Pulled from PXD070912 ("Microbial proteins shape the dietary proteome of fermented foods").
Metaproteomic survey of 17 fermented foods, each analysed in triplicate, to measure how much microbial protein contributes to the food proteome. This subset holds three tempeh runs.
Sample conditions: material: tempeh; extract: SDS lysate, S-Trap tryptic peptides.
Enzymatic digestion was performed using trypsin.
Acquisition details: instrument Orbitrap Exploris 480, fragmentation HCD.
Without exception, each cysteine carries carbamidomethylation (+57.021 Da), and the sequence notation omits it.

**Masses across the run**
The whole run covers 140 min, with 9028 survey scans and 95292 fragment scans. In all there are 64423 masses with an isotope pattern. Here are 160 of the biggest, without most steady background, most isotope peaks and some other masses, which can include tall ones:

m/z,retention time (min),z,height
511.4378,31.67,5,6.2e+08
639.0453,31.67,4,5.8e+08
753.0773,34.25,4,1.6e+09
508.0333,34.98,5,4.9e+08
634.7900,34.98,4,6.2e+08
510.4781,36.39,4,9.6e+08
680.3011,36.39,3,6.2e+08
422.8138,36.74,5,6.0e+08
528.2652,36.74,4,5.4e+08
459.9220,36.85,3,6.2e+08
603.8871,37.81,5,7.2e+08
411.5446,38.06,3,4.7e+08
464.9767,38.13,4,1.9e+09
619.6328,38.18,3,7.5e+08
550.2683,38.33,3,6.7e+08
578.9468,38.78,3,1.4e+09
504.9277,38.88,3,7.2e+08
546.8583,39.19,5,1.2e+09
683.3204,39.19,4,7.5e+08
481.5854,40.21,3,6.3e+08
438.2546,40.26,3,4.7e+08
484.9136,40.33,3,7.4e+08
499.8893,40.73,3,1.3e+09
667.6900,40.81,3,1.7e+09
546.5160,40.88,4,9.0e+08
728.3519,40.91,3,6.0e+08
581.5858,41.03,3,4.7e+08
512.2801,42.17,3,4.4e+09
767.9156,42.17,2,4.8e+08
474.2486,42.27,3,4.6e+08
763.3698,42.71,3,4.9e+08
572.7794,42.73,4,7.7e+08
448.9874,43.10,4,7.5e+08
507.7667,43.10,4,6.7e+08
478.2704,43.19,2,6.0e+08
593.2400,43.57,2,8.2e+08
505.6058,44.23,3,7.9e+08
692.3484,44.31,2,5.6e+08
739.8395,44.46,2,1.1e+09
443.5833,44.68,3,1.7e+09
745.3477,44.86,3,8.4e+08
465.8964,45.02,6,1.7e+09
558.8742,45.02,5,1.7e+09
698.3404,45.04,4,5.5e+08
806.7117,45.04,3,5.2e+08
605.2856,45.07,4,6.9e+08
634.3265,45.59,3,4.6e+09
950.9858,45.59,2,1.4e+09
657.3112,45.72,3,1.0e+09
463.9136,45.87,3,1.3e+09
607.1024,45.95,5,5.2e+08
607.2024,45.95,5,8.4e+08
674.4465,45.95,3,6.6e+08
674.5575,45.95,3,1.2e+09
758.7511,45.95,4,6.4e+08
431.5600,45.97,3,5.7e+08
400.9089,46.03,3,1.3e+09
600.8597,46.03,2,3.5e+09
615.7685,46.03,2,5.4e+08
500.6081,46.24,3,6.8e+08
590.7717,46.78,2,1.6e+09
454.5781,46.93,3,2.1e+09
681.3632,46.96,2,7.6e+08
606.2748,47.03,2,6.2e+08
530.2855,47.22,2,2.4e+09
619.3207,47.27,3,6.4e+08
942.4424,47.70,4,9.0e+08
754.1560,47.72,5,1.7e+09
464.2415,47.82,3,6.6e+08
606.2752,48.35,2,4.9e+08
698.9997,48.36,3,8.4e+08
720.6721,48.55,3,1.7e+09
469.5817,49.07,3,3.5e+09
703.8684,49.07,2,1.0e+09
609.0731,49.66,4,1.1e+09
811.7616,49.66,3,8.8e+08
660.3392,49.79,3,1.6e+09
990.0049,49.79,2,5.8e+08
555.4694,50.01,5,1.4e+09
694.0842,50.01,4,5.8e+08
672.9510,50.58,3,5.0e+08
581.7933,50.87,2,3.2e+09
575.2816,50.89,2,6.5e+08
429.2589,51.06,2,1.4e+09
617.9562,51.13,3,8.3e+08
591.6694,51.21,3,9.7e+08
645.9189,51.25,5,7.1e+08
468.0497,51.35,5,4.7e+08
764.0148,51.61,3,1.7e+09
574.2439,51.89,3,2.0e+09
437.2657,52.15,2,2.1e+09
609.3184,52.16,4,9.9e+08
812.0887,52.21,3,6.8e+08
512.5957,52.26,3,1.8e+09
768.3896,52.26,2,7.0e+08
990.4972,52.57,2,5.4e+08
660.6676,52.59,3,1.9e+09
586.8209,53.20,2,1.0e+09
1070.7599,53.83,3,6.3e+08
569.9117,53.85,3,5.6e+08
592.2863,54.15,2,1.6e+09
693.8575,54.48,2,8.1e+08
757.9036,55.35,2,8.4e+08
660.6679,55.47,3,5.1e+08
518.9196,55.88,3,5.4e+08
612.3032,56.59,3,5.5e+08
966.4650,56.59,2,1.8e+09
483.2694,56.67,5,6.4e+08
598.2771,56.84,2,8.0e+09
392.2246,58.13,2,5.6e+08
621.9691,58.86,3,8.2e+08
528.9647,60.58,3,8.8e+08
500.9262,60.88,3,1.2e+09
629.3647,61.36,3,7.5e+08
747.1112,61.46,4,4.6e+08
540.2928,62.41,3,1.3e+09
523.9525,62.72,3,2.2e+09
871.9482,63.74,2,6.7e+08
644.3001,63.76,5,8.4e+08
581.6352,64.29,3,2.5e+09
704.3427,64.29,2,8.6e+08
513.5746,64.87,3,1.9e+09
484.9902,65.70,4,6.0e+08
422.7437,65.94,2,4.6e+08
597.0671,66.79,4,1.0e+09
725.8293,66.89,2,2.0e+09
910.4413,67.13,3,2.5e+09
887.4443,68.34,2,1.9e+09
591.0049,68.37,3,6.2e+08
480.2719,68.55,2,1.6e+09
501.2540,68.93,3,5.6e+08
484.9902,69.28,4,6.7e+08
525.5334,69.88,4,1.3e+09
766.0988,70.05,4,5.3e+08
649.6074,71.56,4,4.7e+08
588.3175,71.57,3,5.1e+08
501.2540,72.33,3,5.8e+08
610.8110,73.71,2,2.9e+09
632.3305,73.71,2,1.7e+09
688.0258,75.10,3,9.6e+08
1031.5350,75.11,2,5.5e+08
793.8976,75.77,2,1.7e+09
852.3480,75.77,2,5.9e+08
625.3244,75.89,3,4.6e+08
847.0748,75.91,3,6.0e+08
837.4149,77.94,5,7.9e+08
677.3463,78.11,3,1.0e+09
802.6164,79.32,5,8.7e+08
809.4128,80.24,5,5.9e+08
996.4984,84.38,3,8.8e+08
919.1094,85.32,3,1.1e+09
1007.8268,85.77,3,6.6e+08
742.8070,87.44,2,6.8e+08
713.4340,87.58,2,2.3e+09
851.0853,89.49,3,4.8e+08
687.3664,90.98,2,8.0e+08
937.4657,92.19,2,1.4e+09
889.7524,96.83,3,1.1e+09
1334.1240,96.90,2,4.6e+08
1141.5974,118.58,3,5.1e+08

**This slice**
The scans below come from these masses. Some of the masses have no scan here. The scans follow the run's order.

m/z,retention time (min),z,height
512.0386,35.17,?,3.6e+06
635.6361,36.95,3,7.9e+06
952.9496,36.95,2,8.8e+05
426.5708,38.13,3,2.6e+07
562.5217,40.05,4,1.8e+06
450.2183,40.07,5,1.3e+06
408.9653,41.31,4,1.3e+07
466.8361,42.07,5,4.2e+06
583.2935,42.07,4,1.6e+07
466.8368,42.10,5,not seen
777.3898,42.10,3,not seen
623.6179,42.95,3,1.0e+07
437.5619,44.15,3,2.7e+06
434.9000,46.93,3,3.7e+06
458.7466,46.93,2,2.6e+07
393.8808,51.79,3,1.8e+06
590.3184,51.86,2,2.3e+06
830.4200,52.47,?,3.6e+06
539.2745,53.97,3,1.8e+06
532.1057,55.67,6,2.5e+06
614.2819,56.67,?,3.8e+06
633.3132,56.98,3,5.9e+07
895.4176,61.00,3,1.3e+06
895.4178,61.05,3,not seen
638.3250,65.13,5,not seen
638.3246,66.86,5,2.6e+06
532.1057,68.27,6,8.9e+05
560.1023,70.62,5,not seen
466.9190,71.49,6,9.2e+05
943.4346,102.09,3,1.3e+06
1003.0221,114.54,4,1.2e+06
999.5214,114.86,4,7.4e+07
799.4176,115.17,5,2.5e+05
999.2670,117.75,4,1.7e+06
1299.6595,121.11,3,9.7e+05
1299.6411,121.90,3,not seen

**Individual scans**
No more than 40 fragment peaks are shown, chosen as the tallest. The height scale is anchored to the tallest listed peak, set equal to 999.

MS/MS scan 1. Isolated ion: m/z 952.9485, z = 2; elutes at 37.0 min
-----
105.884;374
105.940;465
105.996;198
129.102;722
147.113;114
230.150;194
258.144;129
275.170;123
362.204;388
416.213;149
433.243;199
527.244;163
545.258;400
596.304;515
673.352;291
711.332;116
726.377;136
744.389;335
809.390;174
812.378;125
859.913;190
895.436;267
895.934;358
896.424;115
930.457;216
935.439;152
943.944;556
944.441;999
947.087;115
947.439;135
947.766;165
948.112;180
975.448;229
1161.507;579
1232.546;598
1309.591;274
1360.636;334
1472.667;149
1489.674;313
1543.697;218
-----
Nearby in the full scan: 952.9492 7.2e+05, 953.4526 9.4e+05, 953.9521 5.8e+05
Candidate sequences:
* DATKEKAGEYTDYASQK (prob. 99%)
Marked peaks:
129.10  y1-H2O
147.11  y1
230.15  int. TK
258.14  y2-NH3
275.17  y2
362.20  y3
416.21  b4
433.24  y4
527.24  b5-H2O
545.26  b5
596.30  y5
673.35  b6
711.33  y6
726.38  b7-H2O
744.39  b7
809.39  y14++
812.38  y7
859.91  y15++
895.44  y16++
895.93  y16++ M+1
930.46  b9
943.94  parent-H2O++
944.44  parent-NH3++
975.45  y8
1161.51  y10
1232.55  y11
1309.59  b12
1360.64  y12
1472.67  b13
1489.67  y13
1543.70  b14

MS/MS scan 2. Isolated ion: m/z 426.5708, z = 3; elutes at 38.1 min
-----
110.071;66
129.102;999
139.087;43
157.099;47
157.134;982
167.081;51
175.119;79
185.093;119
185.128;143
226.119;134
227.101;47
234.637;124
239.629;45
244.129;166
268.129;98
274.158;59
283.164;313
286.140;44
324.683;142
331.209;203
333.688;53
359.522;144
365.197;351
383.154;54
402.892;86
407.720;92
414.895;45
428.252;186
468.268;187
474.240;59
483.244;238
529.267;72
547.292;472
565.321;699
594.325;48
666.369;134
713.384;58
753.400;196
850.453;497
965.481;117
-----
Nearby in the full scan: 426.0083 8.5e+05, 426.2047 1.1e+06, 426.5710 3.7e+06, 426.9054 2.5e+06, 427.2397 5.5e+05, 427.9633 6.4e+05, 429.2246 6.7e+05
Candidate sequences:
* AIKDPSTPHGVR (prob. 99%)
Marked peaks:
110.07  imm(H)
157.13  a2
167.08  int. PS-H2O
175.12  y1
185.09  int. PS
185.13  b2
234.64  y4++
244.13  int. KD
268.13  int. PST-H2O
283.16  y5++
286.14  int. PST
324.68  y6-H2O++
331.21  y3
333.69  y6++
365.20  y10+++
402.89  y11+++
428.25  b4
468.27  y4
474.24  y9-H2O++
483.24  y9++
547.29  y10++
565.32  y5
594.33  b6-H2O
666.37  y6
713.38  b7
753.40  y7
850.45  y8
965.48  y9

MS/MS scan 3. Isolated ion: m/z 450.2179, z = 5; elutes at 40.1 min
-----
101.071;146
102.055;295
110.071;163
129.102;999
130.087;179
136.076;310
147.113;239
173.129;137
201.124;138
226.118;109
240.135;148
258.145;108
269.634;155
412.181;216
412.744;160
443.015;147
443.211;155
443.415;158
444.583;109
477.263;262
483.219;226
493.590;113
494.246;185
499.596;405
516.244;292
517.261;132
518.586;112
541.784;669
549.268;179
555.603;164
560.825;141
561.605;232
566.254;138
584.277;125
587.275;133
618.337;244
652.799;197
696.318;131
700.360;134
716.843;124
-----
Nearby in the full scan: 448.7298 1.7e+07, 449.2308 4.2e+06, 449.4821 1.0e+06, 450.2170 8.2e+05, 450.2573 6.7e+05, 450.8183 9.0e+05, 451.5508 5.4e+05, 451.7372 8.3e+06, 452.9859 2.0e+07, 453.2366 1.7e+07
Candidate sequences:
* EGKDATVNKMGEYKDYAAEK (prob. 90%)
Marked peaks:
102.06  a1
129.10  y1-H2O
130.09  y1-NH3
136.08  imm(Y)
147.11  y1
258.15  y2-H2O
412.18  b4-H2O
483.22  b5-H2O
494.25  y8++
516.24  y13+++
549.27  y14+++
587.28  y10++
652.80  y11++
696.32  y6
716.84  y12++

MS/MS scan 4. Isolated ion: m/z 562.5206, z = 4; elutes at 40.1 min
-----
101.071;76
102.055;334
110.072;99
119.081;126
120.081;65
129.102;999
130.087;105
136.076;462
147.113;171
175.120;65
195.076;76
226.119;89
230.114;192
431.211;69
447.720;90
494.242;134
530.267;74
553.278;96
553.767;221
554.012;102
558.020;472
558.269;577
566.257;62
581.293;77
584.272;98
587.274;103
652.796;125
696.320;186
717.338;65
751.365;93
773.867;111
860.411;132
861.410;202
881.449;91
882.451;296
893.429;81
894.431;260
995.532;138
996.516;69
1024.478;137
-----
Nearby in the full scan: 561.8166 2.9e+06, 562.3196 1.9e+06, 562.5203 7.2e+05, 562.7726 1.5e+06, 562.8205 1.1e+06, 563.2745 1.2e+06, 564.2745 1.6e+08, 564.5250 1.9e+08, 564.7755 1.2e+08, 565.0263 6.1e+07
Same neutral mass as scan 3, at another charge and at about the same time. Recurring here: scan 3's y1, y6, y8++, y10++ and y11++.
Candidate sequences:
* EGKDATVNKMGEYKDYAAEK (prob. 90%)
Marked peaks:
102.06  a1
129.10  y1-H2O
130.09  y1-NH3
136.08  imm(Y)
147.11  y1
494.24  y8++
558.02  parent-H2O++++
558.27  parent-NH3++++
581.29  y5
584.27  b6-H2O
587.27  y10++
652.80  y11++
696.32  y6
773.87  y13++

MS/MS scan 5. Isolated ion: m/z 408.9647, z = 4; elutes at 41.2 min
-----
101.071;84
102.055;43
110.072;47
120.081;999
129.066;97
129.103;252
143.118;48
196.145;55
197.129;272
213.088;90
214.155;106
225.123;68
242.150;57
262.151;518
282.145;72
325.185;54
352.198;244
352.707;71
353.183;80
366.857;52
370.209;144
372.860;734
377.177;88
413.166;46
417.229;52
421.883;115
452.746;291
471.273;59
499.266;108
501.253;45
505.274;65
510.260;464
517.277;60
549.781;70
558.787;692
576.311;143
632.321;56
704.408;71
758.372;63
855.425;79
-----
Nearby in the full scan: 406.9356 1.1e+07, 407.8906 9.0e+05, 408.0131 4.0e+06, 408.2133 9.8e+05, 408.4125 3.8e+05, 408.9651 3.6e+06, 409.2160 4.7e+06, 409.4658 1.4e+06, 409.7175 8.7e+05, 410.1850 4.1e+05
Candidate sequences:
* QIGAFPDAEKAKDSR (prob. 99%)
Marked peaks:
101.07  a1
102.06  imm(E)
120.08  imm(F)
129.07  int. GA
213.09  int. PD
214.16  a2
225.12  b2-NH3
242.15  b2
262.15  y2
282.15  b3-NH3
352.20  b4-H2O
352.71  y6++
353.18  b4-NH3
370.21  b4
372.86  y10+++
377.18  y3
413.17  int. PDAE
417.23  y7++
421.88  y11+++
452.75  y8++
499.27  b5-H2O
501.25  y9-H2O++
505.27  y4
510.26  y9++
517.28  b5
549.78  y10-H2O++
558.79  y10++
576.31  y5
632.32  y11++
704.41  y6

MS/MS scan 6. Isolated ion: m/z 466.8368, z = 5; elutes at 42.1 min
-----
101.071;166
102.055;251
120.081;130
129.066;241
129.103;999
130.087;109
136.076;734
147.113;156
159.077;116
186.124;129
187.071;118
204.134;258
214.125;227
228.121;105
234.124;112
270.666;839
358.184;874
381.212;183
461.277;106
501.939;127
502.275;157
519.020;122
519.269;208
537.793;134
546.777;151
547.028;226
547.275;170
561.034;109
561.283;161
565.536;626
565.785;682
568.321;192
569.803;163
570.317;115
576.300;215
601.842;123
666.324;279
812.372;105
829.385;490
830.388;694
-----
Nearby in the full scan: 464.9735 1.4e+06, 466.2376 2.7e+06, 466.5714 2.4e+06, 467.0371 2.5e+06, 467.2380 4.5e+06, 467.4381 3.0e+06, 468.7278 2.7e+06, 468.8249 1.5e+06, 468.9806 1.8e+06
Candidate sequences:
* AGEYKDYTAEKAIEGKDSAVGK (prob. 90%)
Marked peaks:
101.07  a2
102.06  imm(E)
129.07  b2
129.10  y1-H2O
130.09  y1-NH3
136.08  imm(Y)
147.11  y1
186.12  y2-H2O
204.13  y2
381.21  y8++
461.28  y5
501.94  y15+++
502.28  y10++
537.79  y11++
576.30  y6
601.84  y12++
Likely co-fragmented peptide: SRNPIYSNNFGK (3+, m/z 466.24): b3 358.18, b5 568.32, y6 666.32, y7 829.39

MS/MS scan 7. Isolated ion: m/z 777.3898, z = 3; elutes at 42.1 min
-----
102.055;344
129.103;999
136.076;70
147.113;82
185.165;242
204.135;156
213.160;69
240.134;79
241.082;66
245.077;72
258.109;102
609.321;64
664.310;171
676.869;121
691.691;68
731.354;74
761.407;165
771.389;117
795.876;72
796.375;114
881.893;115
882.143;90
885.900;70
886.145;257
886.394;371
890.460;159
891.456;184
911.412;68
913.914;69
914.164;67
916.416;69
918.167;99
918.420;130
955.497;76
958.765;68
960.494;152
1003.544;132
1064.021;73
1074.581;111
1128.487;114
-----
Candidate sequences:
* AGEYKDYTAEKAIEGKDSAVGK (prob. 90%)
Marked peaks:
102.06  imm(E)
129.10  y1-H2O
136.08  imm(Y)
147.11  y1
204.14  y2
258.11  b3
664.31  b12++
691.69  y19+++
771.39  parent-H2O+++
890.46  y9
891.46  y17++
955.50  y18++
1003.54  y10
1064.02  b20++
1074.58  y11
1128.49  b10

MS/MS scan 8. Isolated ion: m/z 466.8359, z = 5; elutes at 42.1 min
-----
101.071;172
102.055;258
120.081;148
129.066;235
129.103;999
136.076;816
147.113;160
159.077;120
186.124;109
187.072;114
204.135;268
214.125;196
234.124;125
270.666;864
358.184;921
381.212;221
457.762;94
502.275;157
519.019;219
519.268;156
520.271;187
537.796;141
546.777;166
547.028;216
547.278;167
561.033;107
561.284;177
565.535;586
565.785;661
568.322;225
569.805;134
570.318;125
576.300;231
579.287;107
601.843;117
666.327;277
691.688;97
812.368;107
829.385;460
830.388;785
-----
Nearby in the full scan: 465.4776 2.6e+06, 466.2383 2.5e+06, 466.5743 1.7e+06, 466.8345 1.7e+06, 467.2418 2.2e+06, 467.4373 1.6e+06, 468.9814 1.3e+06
The same neutral mass as scan 7, at another charge and at about the same time. Shared peaks include that scan's y1, y2 and y19+++.
Candidate sequences:
* AGEYKDYTAEKAIEGKDSAVGK (prob. 90%)
Marked peaks:
101.07  a2
102.06  imm(E)
129.07  b2
129.10  y1-H2O
136.08  imm(Y)
147.11  y1
186.12  y2-H2O
204.14  y2
381.21  y8++
502.28  y10++
537.80  y11++
576.30  y6
601.84  y12++
691.69  y19+++
Likely co-fragmented peptide: SRNPIYSNNFGK (3+, m/z 466.24): b3 358.18, b5 568.32, y5 579.29, y7 829.39

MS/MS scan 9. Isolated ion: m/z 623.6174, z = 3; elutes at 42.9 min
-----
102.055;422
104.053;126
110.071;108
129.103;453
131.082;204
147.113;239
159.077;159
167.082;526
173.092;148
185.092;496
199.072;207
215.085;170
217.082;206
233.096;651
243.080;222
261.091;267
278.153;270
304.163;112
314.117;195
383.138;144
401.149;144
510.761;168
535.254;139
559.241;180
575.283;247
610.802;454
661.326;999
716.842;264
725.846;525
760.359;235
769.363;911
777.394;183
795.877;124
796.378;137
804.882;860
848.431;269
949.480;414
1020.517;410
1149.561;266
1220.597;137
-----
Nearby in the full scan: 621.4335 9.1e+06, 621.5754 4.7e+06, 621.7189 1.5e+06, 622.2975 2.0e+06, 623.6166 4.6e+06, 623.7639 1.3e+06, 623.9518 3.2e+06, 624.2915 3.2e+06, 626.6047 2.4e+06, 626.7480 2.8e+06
Candidate sequences:
* EMASETAEATANKAGEMK (prob. 99%)
Marked peaks:
102.06  a1
104.05  imm(M)
129.10  y1-H2O
131.08  int. AS-CO
147.11  y1
159.08  int. AS
173.09  int. TA
199.07  int. SE-H2O
217.08  int. SE
233.10  a2
243.08  b2-H2O
261.09  b2
278.15  y2
314.12  b3-H2O
401.15  b4-H2O
510.76  y10++
535.25  y5
575.28  y11++
610.80  y12++
661.33  y13++
716.84  y14-H2O++
725.85  y14++
769.36  y15++
777.39  y7
795.88  y16-H2O++
796.38  y16-H2O++ M+1
804.88  y16++
848.43  y8
949.48  y9
1020.52  y10
1149.56  y11
1220.60  y12

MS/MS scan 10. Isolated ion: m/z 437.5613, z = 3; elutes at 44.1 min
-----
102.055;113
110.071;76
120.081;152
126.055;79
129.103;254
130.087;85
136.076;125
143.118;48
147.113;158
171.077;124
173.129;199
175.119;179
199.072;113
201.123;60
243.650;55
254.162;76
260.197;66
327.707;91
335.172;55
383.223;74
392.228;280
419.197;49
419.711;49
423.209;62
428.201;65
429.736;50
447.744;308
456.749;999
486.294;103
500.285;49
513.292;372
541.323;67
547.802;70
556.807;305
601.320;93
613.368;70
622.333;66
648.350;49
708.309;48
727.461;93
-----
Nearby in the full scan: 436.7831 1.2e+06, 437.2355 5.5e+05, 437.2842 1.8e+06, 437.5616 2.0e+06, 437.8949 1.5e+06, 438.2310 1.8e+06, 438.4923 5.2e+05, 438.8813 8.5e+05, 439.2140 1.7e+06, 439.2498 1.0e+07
Candidate sequences:
* STDHSPTVPELK (prob. 85%)
* none of these (prob. 15%)
Marked peaks:
102.06  imm(E)
110.07  imm(H)
129.10  y1-H2O
130.09  y1-NH3
147.11  y1
171.08  b2-H2O
243.65  y4++
260.20  y2
486.29  y4

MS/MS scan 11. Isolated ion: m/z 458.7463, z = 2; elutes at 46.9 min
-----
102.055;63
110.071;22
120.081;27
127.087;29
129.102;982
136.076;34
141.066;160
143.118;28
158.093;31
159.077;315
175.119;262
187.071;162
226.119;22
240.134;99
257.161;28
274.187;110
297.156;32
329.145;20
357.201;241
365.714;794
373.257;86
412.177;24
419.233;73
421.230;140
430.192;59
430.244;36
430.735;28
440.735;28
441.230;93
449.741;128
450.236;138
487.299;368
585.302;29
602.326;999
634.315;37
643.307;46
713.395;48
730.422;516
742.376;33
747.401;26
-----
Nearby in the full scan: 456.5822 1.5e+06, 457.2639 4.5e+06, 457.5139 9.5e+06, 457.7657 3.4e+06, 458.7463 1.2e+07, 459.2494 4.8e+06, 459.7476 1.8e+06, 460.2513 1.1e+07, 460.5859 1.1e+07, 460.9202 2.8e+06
Candidate sequences:
* GEKDNVVR (prob. 99%)
Marked peaks:
102.06  imm(E)
158.09  y1-NH3
159.08  a2
175.12  y1
187.07  b2
257.16  y2-NH3
274.19  y2
297.16  b3-H2O
329.15  int. DNV
357.20  y6-NH3++
365.71  y6++
373.26  y3
421.23  y7-H2O++
430.19  b4
449.74  parent-H2O++
450.24  parent-NH3++
487.30  y4
585.30  y5-NH3
602.33  y5
643.31  b6
713.40  y6-NH3
730.42  y6
742.38  b7

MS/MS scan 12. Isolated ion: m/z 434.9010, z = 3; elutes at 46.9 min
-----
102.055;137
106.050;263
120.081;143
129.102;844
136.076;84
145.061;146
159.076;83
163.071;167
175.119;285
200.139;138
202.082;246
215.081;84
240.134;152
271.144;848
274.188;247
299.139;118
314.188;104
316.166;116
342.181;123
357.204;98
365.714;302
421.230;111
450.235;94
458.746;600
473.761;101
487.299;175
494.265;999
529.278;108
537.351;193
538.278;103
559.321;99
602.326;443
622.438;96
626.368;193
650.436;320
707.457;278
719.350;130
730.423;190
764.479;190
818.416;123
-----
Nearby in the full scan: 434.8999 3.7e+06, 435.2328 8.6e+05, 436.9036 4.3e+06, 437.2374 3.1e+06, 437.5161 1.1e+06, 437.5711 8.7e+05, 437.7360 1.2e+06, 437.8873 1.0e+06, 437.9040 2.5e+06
Candidate sequences:
* NLEKVCGDLVR (prob. 90%)
Marked peaks:
102.06  imm(E)
175.12  y1
200.14  a2
274.19  y2
473.76  y8++
529.28  y9-H2O++
538.28  y9++
559.32  y5
719.35  y6
818.42  y7

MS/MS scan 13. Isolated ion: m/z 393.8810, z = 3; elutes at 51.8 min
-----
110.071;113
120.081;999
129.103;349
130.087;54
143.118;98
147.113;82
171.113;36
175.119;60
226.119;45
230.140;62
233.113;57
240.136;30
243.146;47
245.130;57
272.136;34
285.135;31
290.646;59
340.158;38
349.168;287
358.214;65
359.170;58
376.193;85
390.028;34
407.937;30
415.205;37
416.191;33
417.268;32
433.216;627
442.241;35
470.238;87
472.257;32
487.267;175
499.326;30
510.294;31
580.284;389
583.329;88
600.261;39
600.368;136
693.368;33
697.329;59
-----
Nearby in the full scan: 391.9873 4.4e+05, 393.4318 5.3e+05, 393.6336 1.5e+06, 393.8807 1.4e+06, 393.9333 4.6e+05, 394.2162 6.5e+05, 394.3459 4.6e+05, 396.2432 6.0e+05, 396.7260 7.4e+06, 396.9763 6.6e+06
Candidate sequences:
* KNPFLFGSNR (prob. 99%)
Marked peaks:
120.08  imm(F)
175.12  y1
226.12  b2-NH3
243.15  b2
245.13  int. PF
272.14  y2-NH3
290.65  y5++
358.21  int. PFL
359.17  y3-NH3
376.19  y3
415.21  y4-H2O
416.19  y4-NH3
433.22  y4
470.24  b4-NH3
472.26  int. NPFL
487.27  b4
580.28  y5
583.33  b5-NH3
693.37  y6

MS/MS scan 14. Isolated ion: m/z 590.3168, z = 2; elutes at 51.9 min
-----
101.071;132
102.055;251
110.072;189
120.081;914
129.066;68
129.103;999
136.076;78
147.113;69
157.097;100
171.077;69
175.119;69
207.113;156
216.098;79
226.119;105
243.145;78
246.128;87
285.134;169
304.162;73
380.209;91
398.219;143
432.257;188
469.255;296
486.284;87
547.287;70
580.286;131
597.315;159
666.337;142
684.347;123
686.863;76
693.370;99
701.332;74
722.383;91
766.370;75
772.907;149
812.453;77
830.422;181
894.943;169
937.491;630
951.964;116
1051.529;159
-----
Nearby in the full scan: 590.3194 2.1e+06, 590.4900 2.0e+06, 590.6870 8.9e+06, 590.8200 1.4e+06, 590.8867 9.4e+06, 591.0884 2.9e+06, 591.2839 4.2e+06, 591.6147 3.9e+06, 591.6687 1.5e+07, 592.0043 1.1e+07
The same neutral mass as scan 13, at another charge and at about the same time. The peaks in common include scan 13's b2, y1, y5 and y6.
Candidate sequences:
* KNPFLFGSNR (prob. 99%)
Marked peaks:
120.08  imm(F)
175.12  y1
226.12  b2-NH3
243.15  b2
580.29  y5
693.37  y6
937.49  y8
1051.53  y9

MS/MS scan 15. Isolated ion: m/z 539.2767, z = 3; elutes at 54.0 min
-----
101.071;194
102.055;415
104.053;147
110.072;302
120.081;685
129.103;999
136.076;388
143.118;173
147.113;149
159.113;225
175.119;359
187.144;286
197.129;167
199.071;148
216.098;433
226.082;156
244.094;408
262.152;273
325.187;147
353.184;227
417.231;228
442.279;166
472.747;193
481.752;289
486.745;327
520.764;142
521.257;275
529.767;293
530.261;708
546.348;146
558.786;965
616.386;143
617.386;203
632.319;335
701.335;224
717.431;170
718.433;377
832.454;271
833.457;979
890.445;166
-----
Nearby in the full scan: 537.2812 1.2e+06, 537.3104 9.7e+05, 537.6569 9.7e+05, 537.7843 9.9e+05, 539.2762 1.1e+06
Compared with scan 5, the neutral mass is about 17.02 Da lighter. Recurring here: that scan's y2, y7++, y10++ and y11++. Moved by the same mass: scan 5's b4 to 353.18.
Candidate sequences:
* [Gln->pyro-Glu]-QIGAFPDAEKAKDSR (prob. 90%)
Marked peaks:
101.07  imm(Q)
102.06  imm(E)
120.08  imm(F)
175.12  y1
197.13  a2
262.15  y2
325.19  a4
353.18  b4
417.23  y7++
520.76  b10++
558.79  y10++
632.32  y11++
833.46  y7

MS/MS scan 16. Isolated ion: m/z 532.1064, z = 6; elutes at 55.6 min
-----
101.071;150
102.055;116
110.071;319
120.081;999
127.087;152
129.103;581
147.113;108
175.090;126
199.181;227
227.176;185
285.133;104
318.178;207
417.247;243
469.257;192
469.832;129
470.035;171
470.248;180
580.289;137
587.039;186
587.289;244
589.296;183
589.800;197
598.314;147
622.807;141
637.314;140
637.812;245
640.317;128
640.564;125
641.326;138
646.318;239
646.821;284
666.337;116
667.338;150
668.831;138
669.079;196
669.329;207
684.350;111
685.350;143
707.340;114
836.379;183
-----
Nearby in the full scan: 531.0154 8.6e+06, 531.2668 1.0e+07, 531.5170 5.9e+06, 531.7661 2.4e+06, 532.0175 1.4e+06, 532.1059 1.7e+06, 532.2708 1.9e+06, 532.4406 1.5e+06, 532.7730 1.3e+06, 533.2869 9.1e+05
Candidate sequences:
* ARETHELGAHFESLADKVTDHAAANVVGNK (prob. 60%)
* none of these (prob. 40%)
Marked peaks:
102.06  imm(E)
110.07  imm(H)
120.08  imm(F)
129.10  y1-H2O
147.11  y1
318.18  y3
417.25  y4
589.80  y12-H2O++

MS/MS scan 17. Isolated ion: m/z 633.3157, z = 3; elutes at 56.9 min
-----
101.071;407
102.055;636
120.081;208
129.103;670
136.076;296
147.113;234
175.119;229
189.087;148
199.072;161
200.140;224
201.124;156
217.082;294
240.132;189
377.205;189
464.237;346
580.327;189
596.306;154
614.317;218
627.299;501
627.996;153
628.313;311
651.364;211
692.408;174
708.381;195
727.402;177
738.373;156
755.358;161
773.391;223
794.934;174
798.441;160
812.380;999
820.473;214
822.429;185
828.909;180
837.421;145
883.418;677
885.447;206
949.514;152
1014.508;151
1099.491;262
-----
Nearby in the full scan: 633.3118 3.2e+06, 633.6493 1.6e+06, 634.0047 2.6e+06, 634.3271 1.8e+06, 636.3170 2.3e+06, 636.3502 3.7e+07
Candidate sequences: no reliable match
Seems to contain ions of: EKLQDIASEAGQYSTEK (3+, m/z 632.98): y1 147.11, y3 377.21, y4 464.24, b5 614.32, y5 627.30, b6 727.40, y6 755.36, b7 798.44, y7 812.38, y8 883.42, b9 1014.51, y10 1099.49

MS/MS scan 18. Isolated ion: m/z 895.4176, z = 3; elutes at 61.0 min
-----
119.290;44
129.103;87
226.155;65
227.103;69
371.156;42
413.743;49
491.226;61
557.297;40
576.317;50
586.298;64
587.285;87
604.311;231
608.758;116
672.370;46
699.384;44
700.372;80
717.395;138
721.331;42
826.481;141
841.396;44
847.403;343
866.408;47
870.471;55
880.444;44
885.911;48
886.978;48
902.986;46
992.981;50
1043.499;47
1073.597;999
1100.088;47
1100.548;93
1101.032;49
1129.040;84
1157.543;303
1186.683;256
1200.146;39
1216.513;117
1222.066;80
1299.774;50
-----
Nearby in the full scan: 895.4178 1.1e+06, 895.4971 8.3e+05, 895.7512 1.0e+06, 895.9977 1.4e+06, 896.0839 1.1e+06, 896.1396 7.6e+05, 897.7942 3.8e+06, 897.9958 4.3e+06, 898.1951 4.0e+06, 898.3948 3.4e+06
Candidate sequences:
* SGPEGGNTTLLSEPKPPPCRDLDSC (prob. 90%)
Marked peaks:
371.16  b4
608.76  y10++
721.33  y12++
847.40  y23+++
866.41  y24+++
880.44  b18++
885.91  y15++
992.98  y17++
1043.50  y18++
1129.04  y20++
1157.54  y21++
1216.51  y10
1222.07  y22++
Likely co-fragmented peptide: AASFNIIPSSTGAAKAVGK (2+, m/z 895.50): b5 491.23, b6 604.31, b7 717.40, y12 1073.60, y13 1186.68

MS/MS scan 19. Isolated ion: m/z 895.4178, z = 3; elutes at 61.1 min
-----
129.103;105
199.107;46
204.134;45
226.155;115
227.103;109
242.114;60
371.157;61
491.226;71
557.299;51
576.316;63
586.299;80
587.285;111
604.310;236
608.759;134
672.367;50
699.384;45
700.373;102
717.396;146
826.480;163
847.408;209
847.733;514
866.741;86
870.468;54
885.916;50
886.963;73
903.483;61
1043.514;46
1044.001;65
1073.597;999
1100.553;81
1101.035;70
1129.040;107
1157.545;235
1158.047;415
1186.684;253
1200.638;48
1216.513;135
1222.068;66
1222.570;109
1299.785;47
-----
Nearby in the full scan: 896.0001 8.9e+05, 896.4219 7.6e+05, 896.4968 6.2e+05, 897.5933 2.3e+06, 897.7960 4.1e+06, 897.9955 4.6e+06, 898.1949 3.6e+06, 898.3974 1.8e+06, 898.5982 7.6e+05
The same precursor as scan 18 and at about the same time. Recurring here: that scan's b4, y10, y10++, y15++, y18++, y20++, y21++ and y22++.
Candidate sequences:
* SGPEGGNTTLLSEPKPPPCRDLDSC (prob. 90%)
Marked peaks:
242.11  b3
371.16  b4
608.76  y10++
885.92  y15++
1043.51  y18++
1129.04  y20++
1157.55  y21++
1158.05  y21++ M+1
1216.51  y10
1222.07  y22++
1222.57  y22++ M+1
Likely co-fragmented peptide: AASFNIIPSSTGAAKAVGK (2+, m/z 895.50): y2 204.13, b5 491.23, b6 604.31, b7 717.40, y12 1073.60, y13 1186.68

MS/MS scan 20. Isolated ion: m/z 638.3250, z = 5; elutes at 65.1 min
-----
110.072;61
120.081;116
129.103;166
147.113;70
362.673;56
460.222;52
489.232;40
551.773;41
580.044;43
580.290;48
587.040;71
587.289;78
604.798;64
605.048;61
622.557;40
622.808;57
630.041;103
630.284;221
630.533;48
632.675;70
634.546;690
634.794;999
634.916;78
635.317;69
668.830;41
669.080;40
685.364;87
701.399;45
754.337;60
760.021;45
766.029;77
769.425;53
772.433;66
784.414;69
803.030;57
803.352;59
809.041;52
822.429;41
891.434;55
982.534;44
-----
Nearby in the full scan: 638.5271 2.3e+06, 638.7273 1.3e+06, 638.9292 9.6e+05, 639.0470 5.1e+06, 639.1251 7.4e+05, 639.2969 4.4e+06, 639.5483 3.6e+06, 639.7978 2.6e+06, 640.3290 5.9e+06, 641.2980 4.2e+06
Candidate sequences:
* ARETHELGAHFESLADKVTDHAAANVVGNK (prob. 90%)
Marked peaks:
110.07  imm(H)
120.08  imm(F)
129.10  y1-H2O
147.11  y1
362.67  b6++
460.22  b12+++
489.23  b13+++
551.77  b10++
634.92  parent-NH3^5
701.40  y7
772.43  y8
891.43  b25+++

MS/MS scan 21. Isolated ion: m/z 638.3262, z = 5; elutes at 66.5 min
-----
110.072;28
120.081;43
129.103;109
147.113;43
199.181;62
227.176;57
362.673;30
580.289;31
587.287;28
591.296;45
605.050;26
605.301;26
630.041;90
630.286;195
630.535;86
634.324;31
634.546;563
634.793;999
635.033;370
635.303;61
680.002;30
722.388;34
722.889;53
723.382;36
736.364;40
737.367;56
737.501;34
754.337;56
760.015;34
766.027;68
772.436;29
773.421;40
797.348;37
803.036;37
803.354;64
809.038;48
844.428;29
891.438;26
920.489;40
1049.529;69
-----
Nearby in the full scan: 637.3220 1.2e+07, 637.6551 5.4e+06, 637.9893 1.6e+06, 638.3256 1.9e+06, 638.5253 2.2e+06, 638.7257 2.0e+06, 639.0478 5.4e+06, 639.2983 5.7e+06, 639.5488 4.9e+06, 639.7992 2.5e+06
Same precursor as scan 20. The peaks in common include that scan's b6++, b25+++, y1 and y8.
Candidate sequences:
* ARETHELGAHFESLADKVTDHAAANVVGNK (prob. 60%)
* none of these (prob. 40%)
Marked peaks:
110.07  imm(H)
120.08  imm(F)
129.10  y1-H2O
147.11  y1
362.67  b6++
772.44  y8
891.44  b25+++

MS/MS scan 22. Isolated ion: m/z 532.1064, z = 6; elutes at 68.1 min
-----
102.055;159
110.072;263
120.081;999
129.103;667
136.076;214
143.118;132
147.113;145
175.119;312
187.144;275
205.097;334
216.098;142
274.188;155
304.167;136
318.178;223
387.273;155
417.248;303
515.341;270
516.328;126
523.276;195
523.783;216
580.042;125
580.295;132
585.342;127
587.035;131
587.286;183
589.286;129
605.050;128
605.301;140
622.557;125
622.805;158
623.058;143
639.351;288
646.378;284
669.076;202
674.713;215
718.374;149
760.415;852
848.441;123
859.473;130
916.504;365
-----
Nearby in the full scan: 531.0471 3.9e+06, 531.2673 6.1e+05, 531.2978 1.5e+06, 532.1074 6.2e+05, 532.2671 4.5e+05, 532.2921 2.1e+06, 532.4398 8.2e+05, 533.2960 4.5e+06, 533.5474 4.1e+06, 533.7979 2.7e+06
Candidate sequences:
* ARETHELGAHFESLADKVTDHAAANVVGNK (prob. 60%)
* none of these (prob. 40%)
Marked peaks:
102.06  imm(E)
110.07  imm(H)
120.08  imm(F)
129.10  y1-H2O
147.11  y1
318.18  y3
417.25  y4

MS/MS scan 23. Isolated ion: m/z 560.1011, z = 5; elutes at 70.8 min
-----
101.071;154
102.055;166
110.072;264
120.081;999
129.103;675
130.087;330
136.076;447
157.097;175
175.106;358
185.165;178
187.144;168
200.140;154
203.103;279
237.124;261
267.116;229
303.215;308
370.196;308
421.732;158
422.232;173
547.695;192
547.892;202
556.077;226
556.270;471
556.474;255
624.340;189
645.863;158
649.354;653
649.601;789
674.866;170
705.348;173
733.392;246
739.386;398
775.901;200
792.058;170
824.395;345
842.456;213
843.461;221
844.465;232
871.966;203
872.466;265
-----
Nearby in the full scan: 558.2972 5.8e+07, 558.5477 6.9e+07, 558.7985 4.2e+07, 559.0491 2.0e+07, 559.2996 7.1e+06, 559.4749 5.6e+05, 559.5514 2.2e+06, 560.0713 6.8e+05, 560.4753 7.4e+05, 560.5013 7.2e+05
Candidate sequences:
* TTTGNRVFGALKGALDGGLDIPHSDKR (prob. 60%)
* none of these (prob. 40%)
Marked peaks:
110.07  imm(H)
120.08  imm(F)
175.11  a2
203.10  b2
303.22  y2
370.20  y6++
739.39  y6
775.90  y15++

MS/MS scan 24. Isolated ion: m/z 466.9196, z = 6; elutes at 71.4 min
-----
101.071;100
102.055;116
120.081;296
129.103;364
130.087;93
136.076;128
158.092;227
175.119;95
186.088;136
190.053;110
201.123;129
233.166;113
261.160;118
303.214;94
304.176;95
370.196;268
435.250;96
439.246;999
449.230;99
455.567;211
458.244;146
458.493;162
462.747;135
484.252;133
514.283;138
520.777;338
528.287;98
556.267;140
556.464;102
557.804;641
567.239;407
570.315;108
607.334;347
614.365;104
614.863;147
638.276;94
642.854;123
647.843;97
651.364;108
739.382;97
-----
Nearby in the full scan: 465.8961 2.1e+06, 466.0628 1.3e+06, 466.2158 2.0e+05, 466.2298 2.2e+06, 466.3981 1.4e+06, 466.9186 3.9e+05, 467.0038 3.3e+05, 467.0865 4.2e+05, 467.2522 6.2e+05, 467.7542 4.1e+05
Candidate sequences:
* TTTGNRVFGALKGALDGGLDIPHSDKR (prob. 60%)
* none of these (prob. 40%)
Marked peaks:
120.08  imm(F)
158.09  y1-NH3
175.12  y1
303.21  y2
370.20  y6++
484.25  y8++
739.38  y6

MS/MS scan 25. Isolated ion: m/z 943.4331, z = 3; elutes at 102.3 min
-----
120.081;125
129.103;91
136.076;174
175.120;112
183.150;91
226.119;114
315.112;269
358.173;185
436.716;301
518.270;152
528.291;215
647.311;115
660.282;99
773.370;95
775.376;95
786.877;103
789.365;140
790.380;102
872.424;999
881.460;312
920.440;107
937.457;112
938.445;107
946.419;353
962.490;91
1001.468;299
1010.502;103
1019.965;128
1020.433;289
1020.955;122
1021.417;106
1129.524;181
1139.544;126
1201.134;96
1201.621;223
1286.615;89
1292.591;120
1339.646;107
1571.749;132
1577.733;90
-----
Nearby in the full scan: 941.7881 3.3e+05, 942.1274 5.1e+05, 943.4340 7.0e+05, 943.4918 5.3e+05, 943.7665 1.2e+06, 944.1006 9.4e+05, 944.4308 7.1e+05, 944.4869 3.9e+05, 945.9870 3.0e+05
Candidate sequences:
* GNGIFGMIFPGCPSTYQEPQESQQR (prob. 90%)
Marked peaks:
120.08  imm(F)
136.08  imm(Y)
175.12  y1
226.12  int. PQ
315.11  int. PGC
436.72  y7++
518.27  y4
647.31  y5
660.28  b7-NH3
773.37  b8-NH3
775.38  y6
789.37  y13++
872.42  y7
920.44  b9-NH3
937.46  b9
946.42  y16++
1001.47  y8
1129.52  y9
1292.59  y10
1577.73  y13

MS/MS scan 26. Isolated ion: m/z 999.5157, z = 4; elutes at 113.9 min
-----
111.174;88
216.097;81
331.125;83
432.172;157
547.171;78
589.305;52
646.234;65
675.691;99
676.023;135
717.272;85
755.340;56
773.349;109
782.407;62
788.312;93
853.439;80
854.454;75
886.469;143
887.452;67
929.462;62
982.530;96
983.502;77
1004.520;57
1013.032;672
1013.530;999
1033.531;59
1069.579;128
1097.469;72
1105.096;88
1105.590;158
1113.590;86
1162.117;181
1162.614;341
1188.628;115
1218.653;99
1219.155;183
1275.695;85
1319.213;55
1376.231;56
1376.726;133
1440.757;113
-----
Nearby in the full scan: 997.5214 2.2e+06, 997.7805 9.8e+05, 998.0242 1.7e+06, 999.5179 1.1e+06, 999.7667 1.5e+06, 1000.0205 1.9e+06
Candidate sequences:
* TNDTPMIGTLAGAN[Deamidated]SLLN[Deamidated]ALPEEVIQHTFNLKSQQAR (prob. 45%)
* TNDTPMIGTLAGANSLLN[Deamidated]ALPEEVIQHTFNLKSQQAR at M+1 (prob. 35%)
* none of these (prob. 20%)
A deamidated peptide is hard to tell from a heavier isotope of the unmodified one.
Marked peaks (top candidate):
216.10  b2
331.13  b3
432.17  b4
589.31  y5
675.69  y17+++
676.02  y17+++ M+1
755.34  b7-H2O
773.35  b7
1004.52  y17-NH3++
1013.03  y17++
1013.53  y17++ M+1
1069.58  y18++
1105.10  y19++
1105.59  y19++ M+1
1162.61  y20++
1188.63  y33+++
1219.16  y21++
1275.70  y22++
1319.21  y23++
1376.73  y24++
1440.76  y26++

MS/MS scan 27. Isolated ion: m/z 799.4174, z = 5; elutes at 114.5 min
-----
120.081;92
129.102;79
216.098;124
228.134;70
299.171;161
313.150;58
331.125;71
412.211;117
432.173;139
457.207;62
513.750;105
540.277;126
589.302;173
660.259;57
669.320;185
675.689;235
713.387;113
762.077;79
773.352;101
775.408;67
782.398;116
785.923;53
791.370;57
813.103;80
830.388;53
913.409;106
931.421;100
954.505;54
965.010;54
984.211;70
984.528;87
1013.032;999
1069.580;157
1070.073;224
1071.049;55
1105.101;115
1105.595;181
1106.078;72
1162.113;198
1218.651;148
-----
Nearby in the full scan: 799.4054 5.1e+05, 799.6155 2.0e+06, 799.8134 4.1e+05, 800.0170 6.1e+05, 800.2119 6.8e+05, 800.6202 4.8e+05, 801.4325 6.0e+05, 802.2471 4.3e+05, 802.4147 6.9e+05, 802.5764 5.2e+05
Candidate sequences:
* TNDTPMIGTLAGANSLLNALPEEVIQHTFNLKSQQAR (prob. 90%)
Marked peaks:
120.08  imm(F)
216.10  b2
228.13  int. LN
299.17  int. LNA
331.13  b3
432.17  b4
589.30  y5
660.26  b6
675.69  y17+++
713.39  y18+++
773.35  b7
785.92  y13++
913.41  b9-H2O
931.42  b9
1013.03  y17++
1069.58  y18++
1105.10  y19++
1105.60  y19++ M+1
1162.11  y20++
1218.65  y21++

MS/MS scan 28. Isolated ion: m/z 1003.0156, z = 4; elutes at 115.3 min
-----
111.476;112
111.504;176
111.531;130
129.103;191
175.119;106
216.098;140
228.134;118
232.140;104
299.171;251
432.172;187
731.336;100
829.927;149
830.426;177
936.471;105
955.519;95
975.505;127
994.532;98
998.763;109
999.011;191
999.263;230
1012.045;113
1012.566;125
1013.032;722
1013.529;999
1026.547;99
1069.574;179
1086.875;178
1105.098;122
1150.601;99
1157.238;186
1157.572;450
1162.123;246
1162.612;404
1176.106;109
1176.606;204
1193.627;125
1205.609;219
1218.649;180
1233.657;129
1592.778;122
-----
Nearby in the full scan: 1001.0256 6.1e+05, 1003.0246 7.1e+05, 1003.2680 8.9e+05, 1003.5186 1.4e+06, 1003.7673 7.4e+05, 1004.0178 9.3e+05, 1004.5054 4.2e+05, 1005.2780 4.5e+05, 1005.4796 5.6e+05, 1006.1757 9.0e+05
Candidate sequences:
* TNDTPM[Oxidation]IGTLAGANSLLNALPEEVIQHTFNLKSQQAR (prob. 30%)
* LNALKPDNRIESEGGLIETWNPNNKPFQCAGVALSR (prob. 5%)
* none of these (prob. 65%)
Marked peaks (top candidate):
175.12  y1
216.10  b2
299.17  int. LNA
432.17  b4
998.76  parent-NH3++++
999.01  parent-NH3++++ M+1
999.26  parent-NH3++++ M+2
1013.03  y17++
1013.53  y17++ M+1
1069.57  y18++
1105.10  y19++
1162.12  y20++
1218.65  y21++

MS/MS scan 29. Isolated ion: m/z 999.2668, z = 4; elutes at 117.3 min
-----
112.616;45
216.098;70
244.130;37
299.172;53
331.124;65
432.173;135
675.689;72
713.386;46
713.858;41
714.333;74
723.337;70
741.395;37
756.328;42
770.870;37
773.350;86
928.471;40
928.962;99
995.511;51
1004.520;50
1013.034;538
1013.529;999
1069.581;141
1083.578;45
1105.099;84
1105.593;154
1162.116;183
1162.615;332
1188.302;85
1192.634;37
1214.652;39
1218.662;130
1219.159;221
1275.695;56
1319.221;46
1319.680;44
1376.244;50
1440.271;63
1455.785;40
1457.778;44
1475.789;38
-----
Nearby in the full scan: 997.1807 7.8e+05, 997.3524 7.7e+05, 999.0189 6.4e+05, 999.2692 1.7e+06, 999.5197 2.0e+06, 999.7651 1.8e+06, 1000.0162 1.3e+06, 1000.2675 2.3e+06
Relative to scan 27, this peptide measures about 0.99 Da heavier. Shared peaks include that scan's b3, b4, b7, y17++, y17+++, y18++, y18+++ and y19++. Shifted by that mass, divided by the ion's charge: that scan's y20++ to 1162.62, y21++ to 1219.16.
Candidate sequences:
* TNDTPMIGTLAGANSLLN[Deamidated]ALPEEVIQHTFNLKSQQAR (prob. 60%)
* TNDTPMIGTLAGAN[Deamidated]SLLNALPEEVIQHTFNLKSQQAR (prob. 20%)
* none of these (prob. 20%)
These differ only in where the modification sits.
Marked peaks (top candidate):
216.10  b2
331.12  b3
432.17  b4
675.69  y17+++
713.39  y18+++
756.33  b7-NH3
773.35  b7
1004.52  y17-NH3++
1013.03  y17++
1013.53  y17++ M+1
1069.58  y18++
1105.10  y19++
1105.59  y19++ M+1
1162.62  y20++
1188.30  y33+++
1192.63  y10
1219.16  y21++
1275.70  y22++
1319.22  y23++
1376.24  y24++
1440.27  y26++
1457.78  y12
1475.79  y27++

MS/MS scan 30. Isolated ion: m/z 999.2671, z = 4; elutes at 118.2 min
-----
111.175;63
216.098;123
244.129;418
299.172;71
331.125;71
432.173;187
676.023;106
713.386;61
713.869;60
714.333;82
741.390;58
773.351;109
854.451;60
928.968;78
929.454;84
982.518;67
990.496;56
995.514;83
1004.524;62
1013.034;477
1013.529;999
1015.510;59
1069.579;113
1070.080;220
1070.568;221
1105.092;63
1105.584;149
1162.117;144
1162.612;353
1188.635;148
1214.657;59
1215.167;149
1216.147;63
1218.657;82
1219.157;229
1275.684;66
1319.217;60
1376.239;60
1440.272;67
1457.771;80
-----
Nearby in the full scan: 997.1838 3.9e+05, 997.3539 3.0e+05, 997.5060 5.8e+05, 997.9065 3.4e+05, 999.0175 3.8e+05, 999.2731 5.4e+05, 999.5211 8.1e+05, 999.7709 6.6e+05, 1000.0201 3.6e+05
Relative to scan 27, this peptide measures about 0.99 Da heavier. Shared peaks include scan 27's b2, b3, b4, b7, y17++, y18++, y18+++ and y19++. Shifted by that mass, divided by the ion's charge: that scan's y20++ to 1162.61, y21++ to 1219.16.
Candidate sequences:
* TNDTPMIGTLAGANSLLN[Deamidated]ALPEEVIQHTFNLKSQQAR (prob. 60%)
* TNDTPMIGTLAGANSLLNALPEEVIQHTFN[Deamidated]LKSQQAR (prob. 10%)
* none of these (prob. 30%)
These differ only in where the modification sits.
Marked peaks (top candidate):
216.10  b2
331.13  b3
432.17  b4
713.39  y18+++
773.35  b7
1004.52  y17-NH3++
1013.03  y17++
1013.53  y17++ M+1
1069.58  y18++
1070.08  y18++ M+1
1105.09  y19++
1105.58  y19++ M+1
1162.61  y20++
1219.16  y21++
1275.68  y22++
1319.22  y23++
1376.24  y24++
1440.27  y26++
1457.77  y12

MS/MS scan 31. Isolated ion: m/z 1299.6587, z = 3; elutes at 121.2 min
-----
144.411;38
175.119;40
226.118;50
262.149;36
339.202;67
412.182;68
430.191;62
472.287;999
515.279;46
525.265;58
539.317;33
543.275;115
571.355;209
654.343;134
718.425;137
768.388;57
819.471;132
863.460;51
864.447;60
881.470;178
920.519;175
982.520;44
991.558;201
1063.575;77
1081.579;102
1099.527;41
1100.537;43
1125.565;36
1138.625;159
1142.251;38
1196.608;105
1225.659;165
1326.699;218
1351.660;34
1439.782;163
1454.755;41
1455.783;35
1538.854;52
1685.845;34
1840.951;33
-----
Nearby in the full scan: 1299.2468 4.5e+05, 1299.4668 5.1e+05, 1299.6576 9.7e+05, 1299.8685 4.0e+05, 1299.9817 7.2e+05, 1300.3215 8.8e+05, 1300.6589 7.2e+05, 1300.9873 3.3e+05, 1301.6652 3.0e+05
Candidate sequences:
* LNDSLPQITVDPDNYTVTADGEVLTSFATTFVPLSR (prob. 99%)
Marked peaks:
175.12  y1
226.12  int. PQ
262.15  y2
339.20  int. LPQ
412.18  b4-H2O
430.19  b4
472.29  y4
515.28  a5
525.27  b5-H2O
539.32  int. PQITV
543.28  b5
571.36  y5
654.34  int. PQITVD
718.43  y6
768.39  b7
819.47  y7
863.46  b8-H2O
864.45  b8-NH3
881.47  b8
920.52  y8
982.52  b9
991.56  y9
1063.58  b10-H2O
1081.58  b10
1138.63  y10
1196.61  b11
1225.66  y11
1326.70  y12
1439.78  y13
1538.85  y14

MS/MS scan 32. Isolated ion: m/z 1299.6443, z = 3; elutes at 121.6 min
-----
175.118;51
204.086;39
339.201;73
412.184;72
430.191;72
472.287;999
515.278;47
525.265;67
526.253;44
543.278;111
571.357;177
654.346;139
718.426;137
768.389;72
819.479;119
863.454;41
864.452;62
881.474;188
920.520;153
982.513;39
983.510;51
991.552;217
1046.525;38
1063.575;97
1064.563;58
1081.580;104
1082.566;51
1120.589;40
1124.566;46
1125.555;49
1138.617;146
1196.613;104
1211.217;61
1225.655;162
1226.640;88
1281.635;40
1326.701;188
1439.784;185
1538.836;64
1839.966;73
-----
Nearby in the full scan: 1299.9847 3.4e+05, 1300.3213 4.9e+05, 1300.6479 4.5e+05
Same precursor as scan 31 and at about the same time. Recurring here: that scan's y7, y8, y9, y10, y11, y12, y13 and y14.
Candidate sequences:
* LNDSLPQITVDPDNYTVTADGEVLTSFATTFVPLSR (prob. 90%)
Marked peaks:
175.12  y1
339.20  int. LPQ
412.18  b4-H2O
430.19  b4
472.29  y4
515.28  a5
525.27  b5-H2O
526.25  b5-NH3
543.28  b5
571.36  y5
654.35  int. PQITVD
718.43  y6
768.39  b7
819.48  y7
863.45  b8-H2O
864.45  b8-NH3
881.47  b8
920.52  y8
982.51  b9
991.55  y9
1063.58  b10-H2O
1064.56  b10-NH3
1081.58  b10
1138.62  y10
1196.61  b11
1225.66  y11
1326.70  y12
1439.78  y13
1538.84  y14
1839.97  y17

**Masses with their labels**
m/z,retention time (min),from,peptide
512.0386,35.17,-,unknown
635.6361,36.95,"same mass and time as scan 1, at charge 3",DATKEKAGEYTDYASQK
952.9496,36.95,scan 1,DATKEKAGEYTDYASQK
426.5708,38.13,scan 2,AIKDPSTPHGVR
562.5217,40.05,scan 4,EGKDATVNKMGEYKDYAAEK
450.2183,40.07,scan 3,EGKDATVNKMGEYKDYAAEK
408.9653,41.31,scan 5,QIGAFPDAEKAKDSR
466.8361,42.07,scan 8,AGEYKDYTAEKAIEGKDSAVGK
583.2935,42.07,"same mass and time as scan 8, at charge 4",AGEYKDYTAEKAIEGKDSAVGK
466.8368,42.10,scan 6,AGEYKDYTAEKAIEGKDSAVGK
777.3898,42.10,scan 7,AGEYKDYTAEKAIEGKDSAVGK
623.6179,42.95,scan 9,EMASETAEATANKAGEMK
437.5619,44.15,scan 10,STDHSPTVPELK
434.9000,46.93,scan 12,NLEKVCGDLVR
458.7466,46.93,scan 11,GEKDNVVR
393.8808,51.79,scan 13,KNPFLFGSNR
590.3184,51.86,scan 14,KNPFLFGSNR
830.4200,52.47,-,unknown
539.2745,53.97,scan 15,[Gln->pyro-Glu]-QIGAFPDAEKAKDSR
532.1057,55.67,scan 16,ARETHELGAHFESLADKVTDHAAANVVGNK (uncertain)
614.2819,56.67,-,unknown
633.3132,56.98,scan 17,unknown
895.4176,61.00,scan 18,SGPEGGNTTLLSEPKPPPCRDLDSC
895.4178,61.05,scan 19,SGPEGGNTTLLSEPKPPPCRDLDSC
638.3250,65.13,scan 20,ARETHELGAHFESLADKVTDHAAANVVGNK
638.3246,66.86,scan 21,ARETHELGAHFESLADKVTDHAAANVVGNK (uncertain)
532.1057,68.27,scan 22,ARETHELGAHFESLADKVTDHAAANVVGNK (uncertain)
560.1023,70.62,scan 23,TTTGNRVFGALKGALDGGLDIPHSDKR (uncertain)
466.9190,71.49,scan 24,TTTGNRVFGALKGALDGGLDIPHSDKR (uncertain)
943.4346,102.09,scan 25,GNGIFGMIFPGCPSTYQEPQESQQR
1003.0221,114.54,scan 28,TNDTPM[Oxidation]IGTLAGANSLLNALPEEVIQHTFNLKSQQAR (only a guess)
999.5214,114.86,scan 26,TNDTPMIGTLAGAN[Deamidated]SLLN[Deamidated]ALPEEVIQHTFNLKSQQAR (uncertain)
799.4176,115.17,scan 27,TNDTPMIGTLAGANSLLNALPEEVIQHTFNLKSQQAR
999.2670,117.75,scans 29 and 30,TNDTPMIGTLAGANSLLN[Deamidated]ALPEEVIQHTFNLKSQQAR (uncertain)
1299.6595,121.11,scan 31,LNDSLPQITVDPDNYTVTADGEVLTSFATTFVPLSR
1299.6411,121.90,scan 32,LNDSLPQITVDPDNYTVTADGEVLTSFATTFVPLSR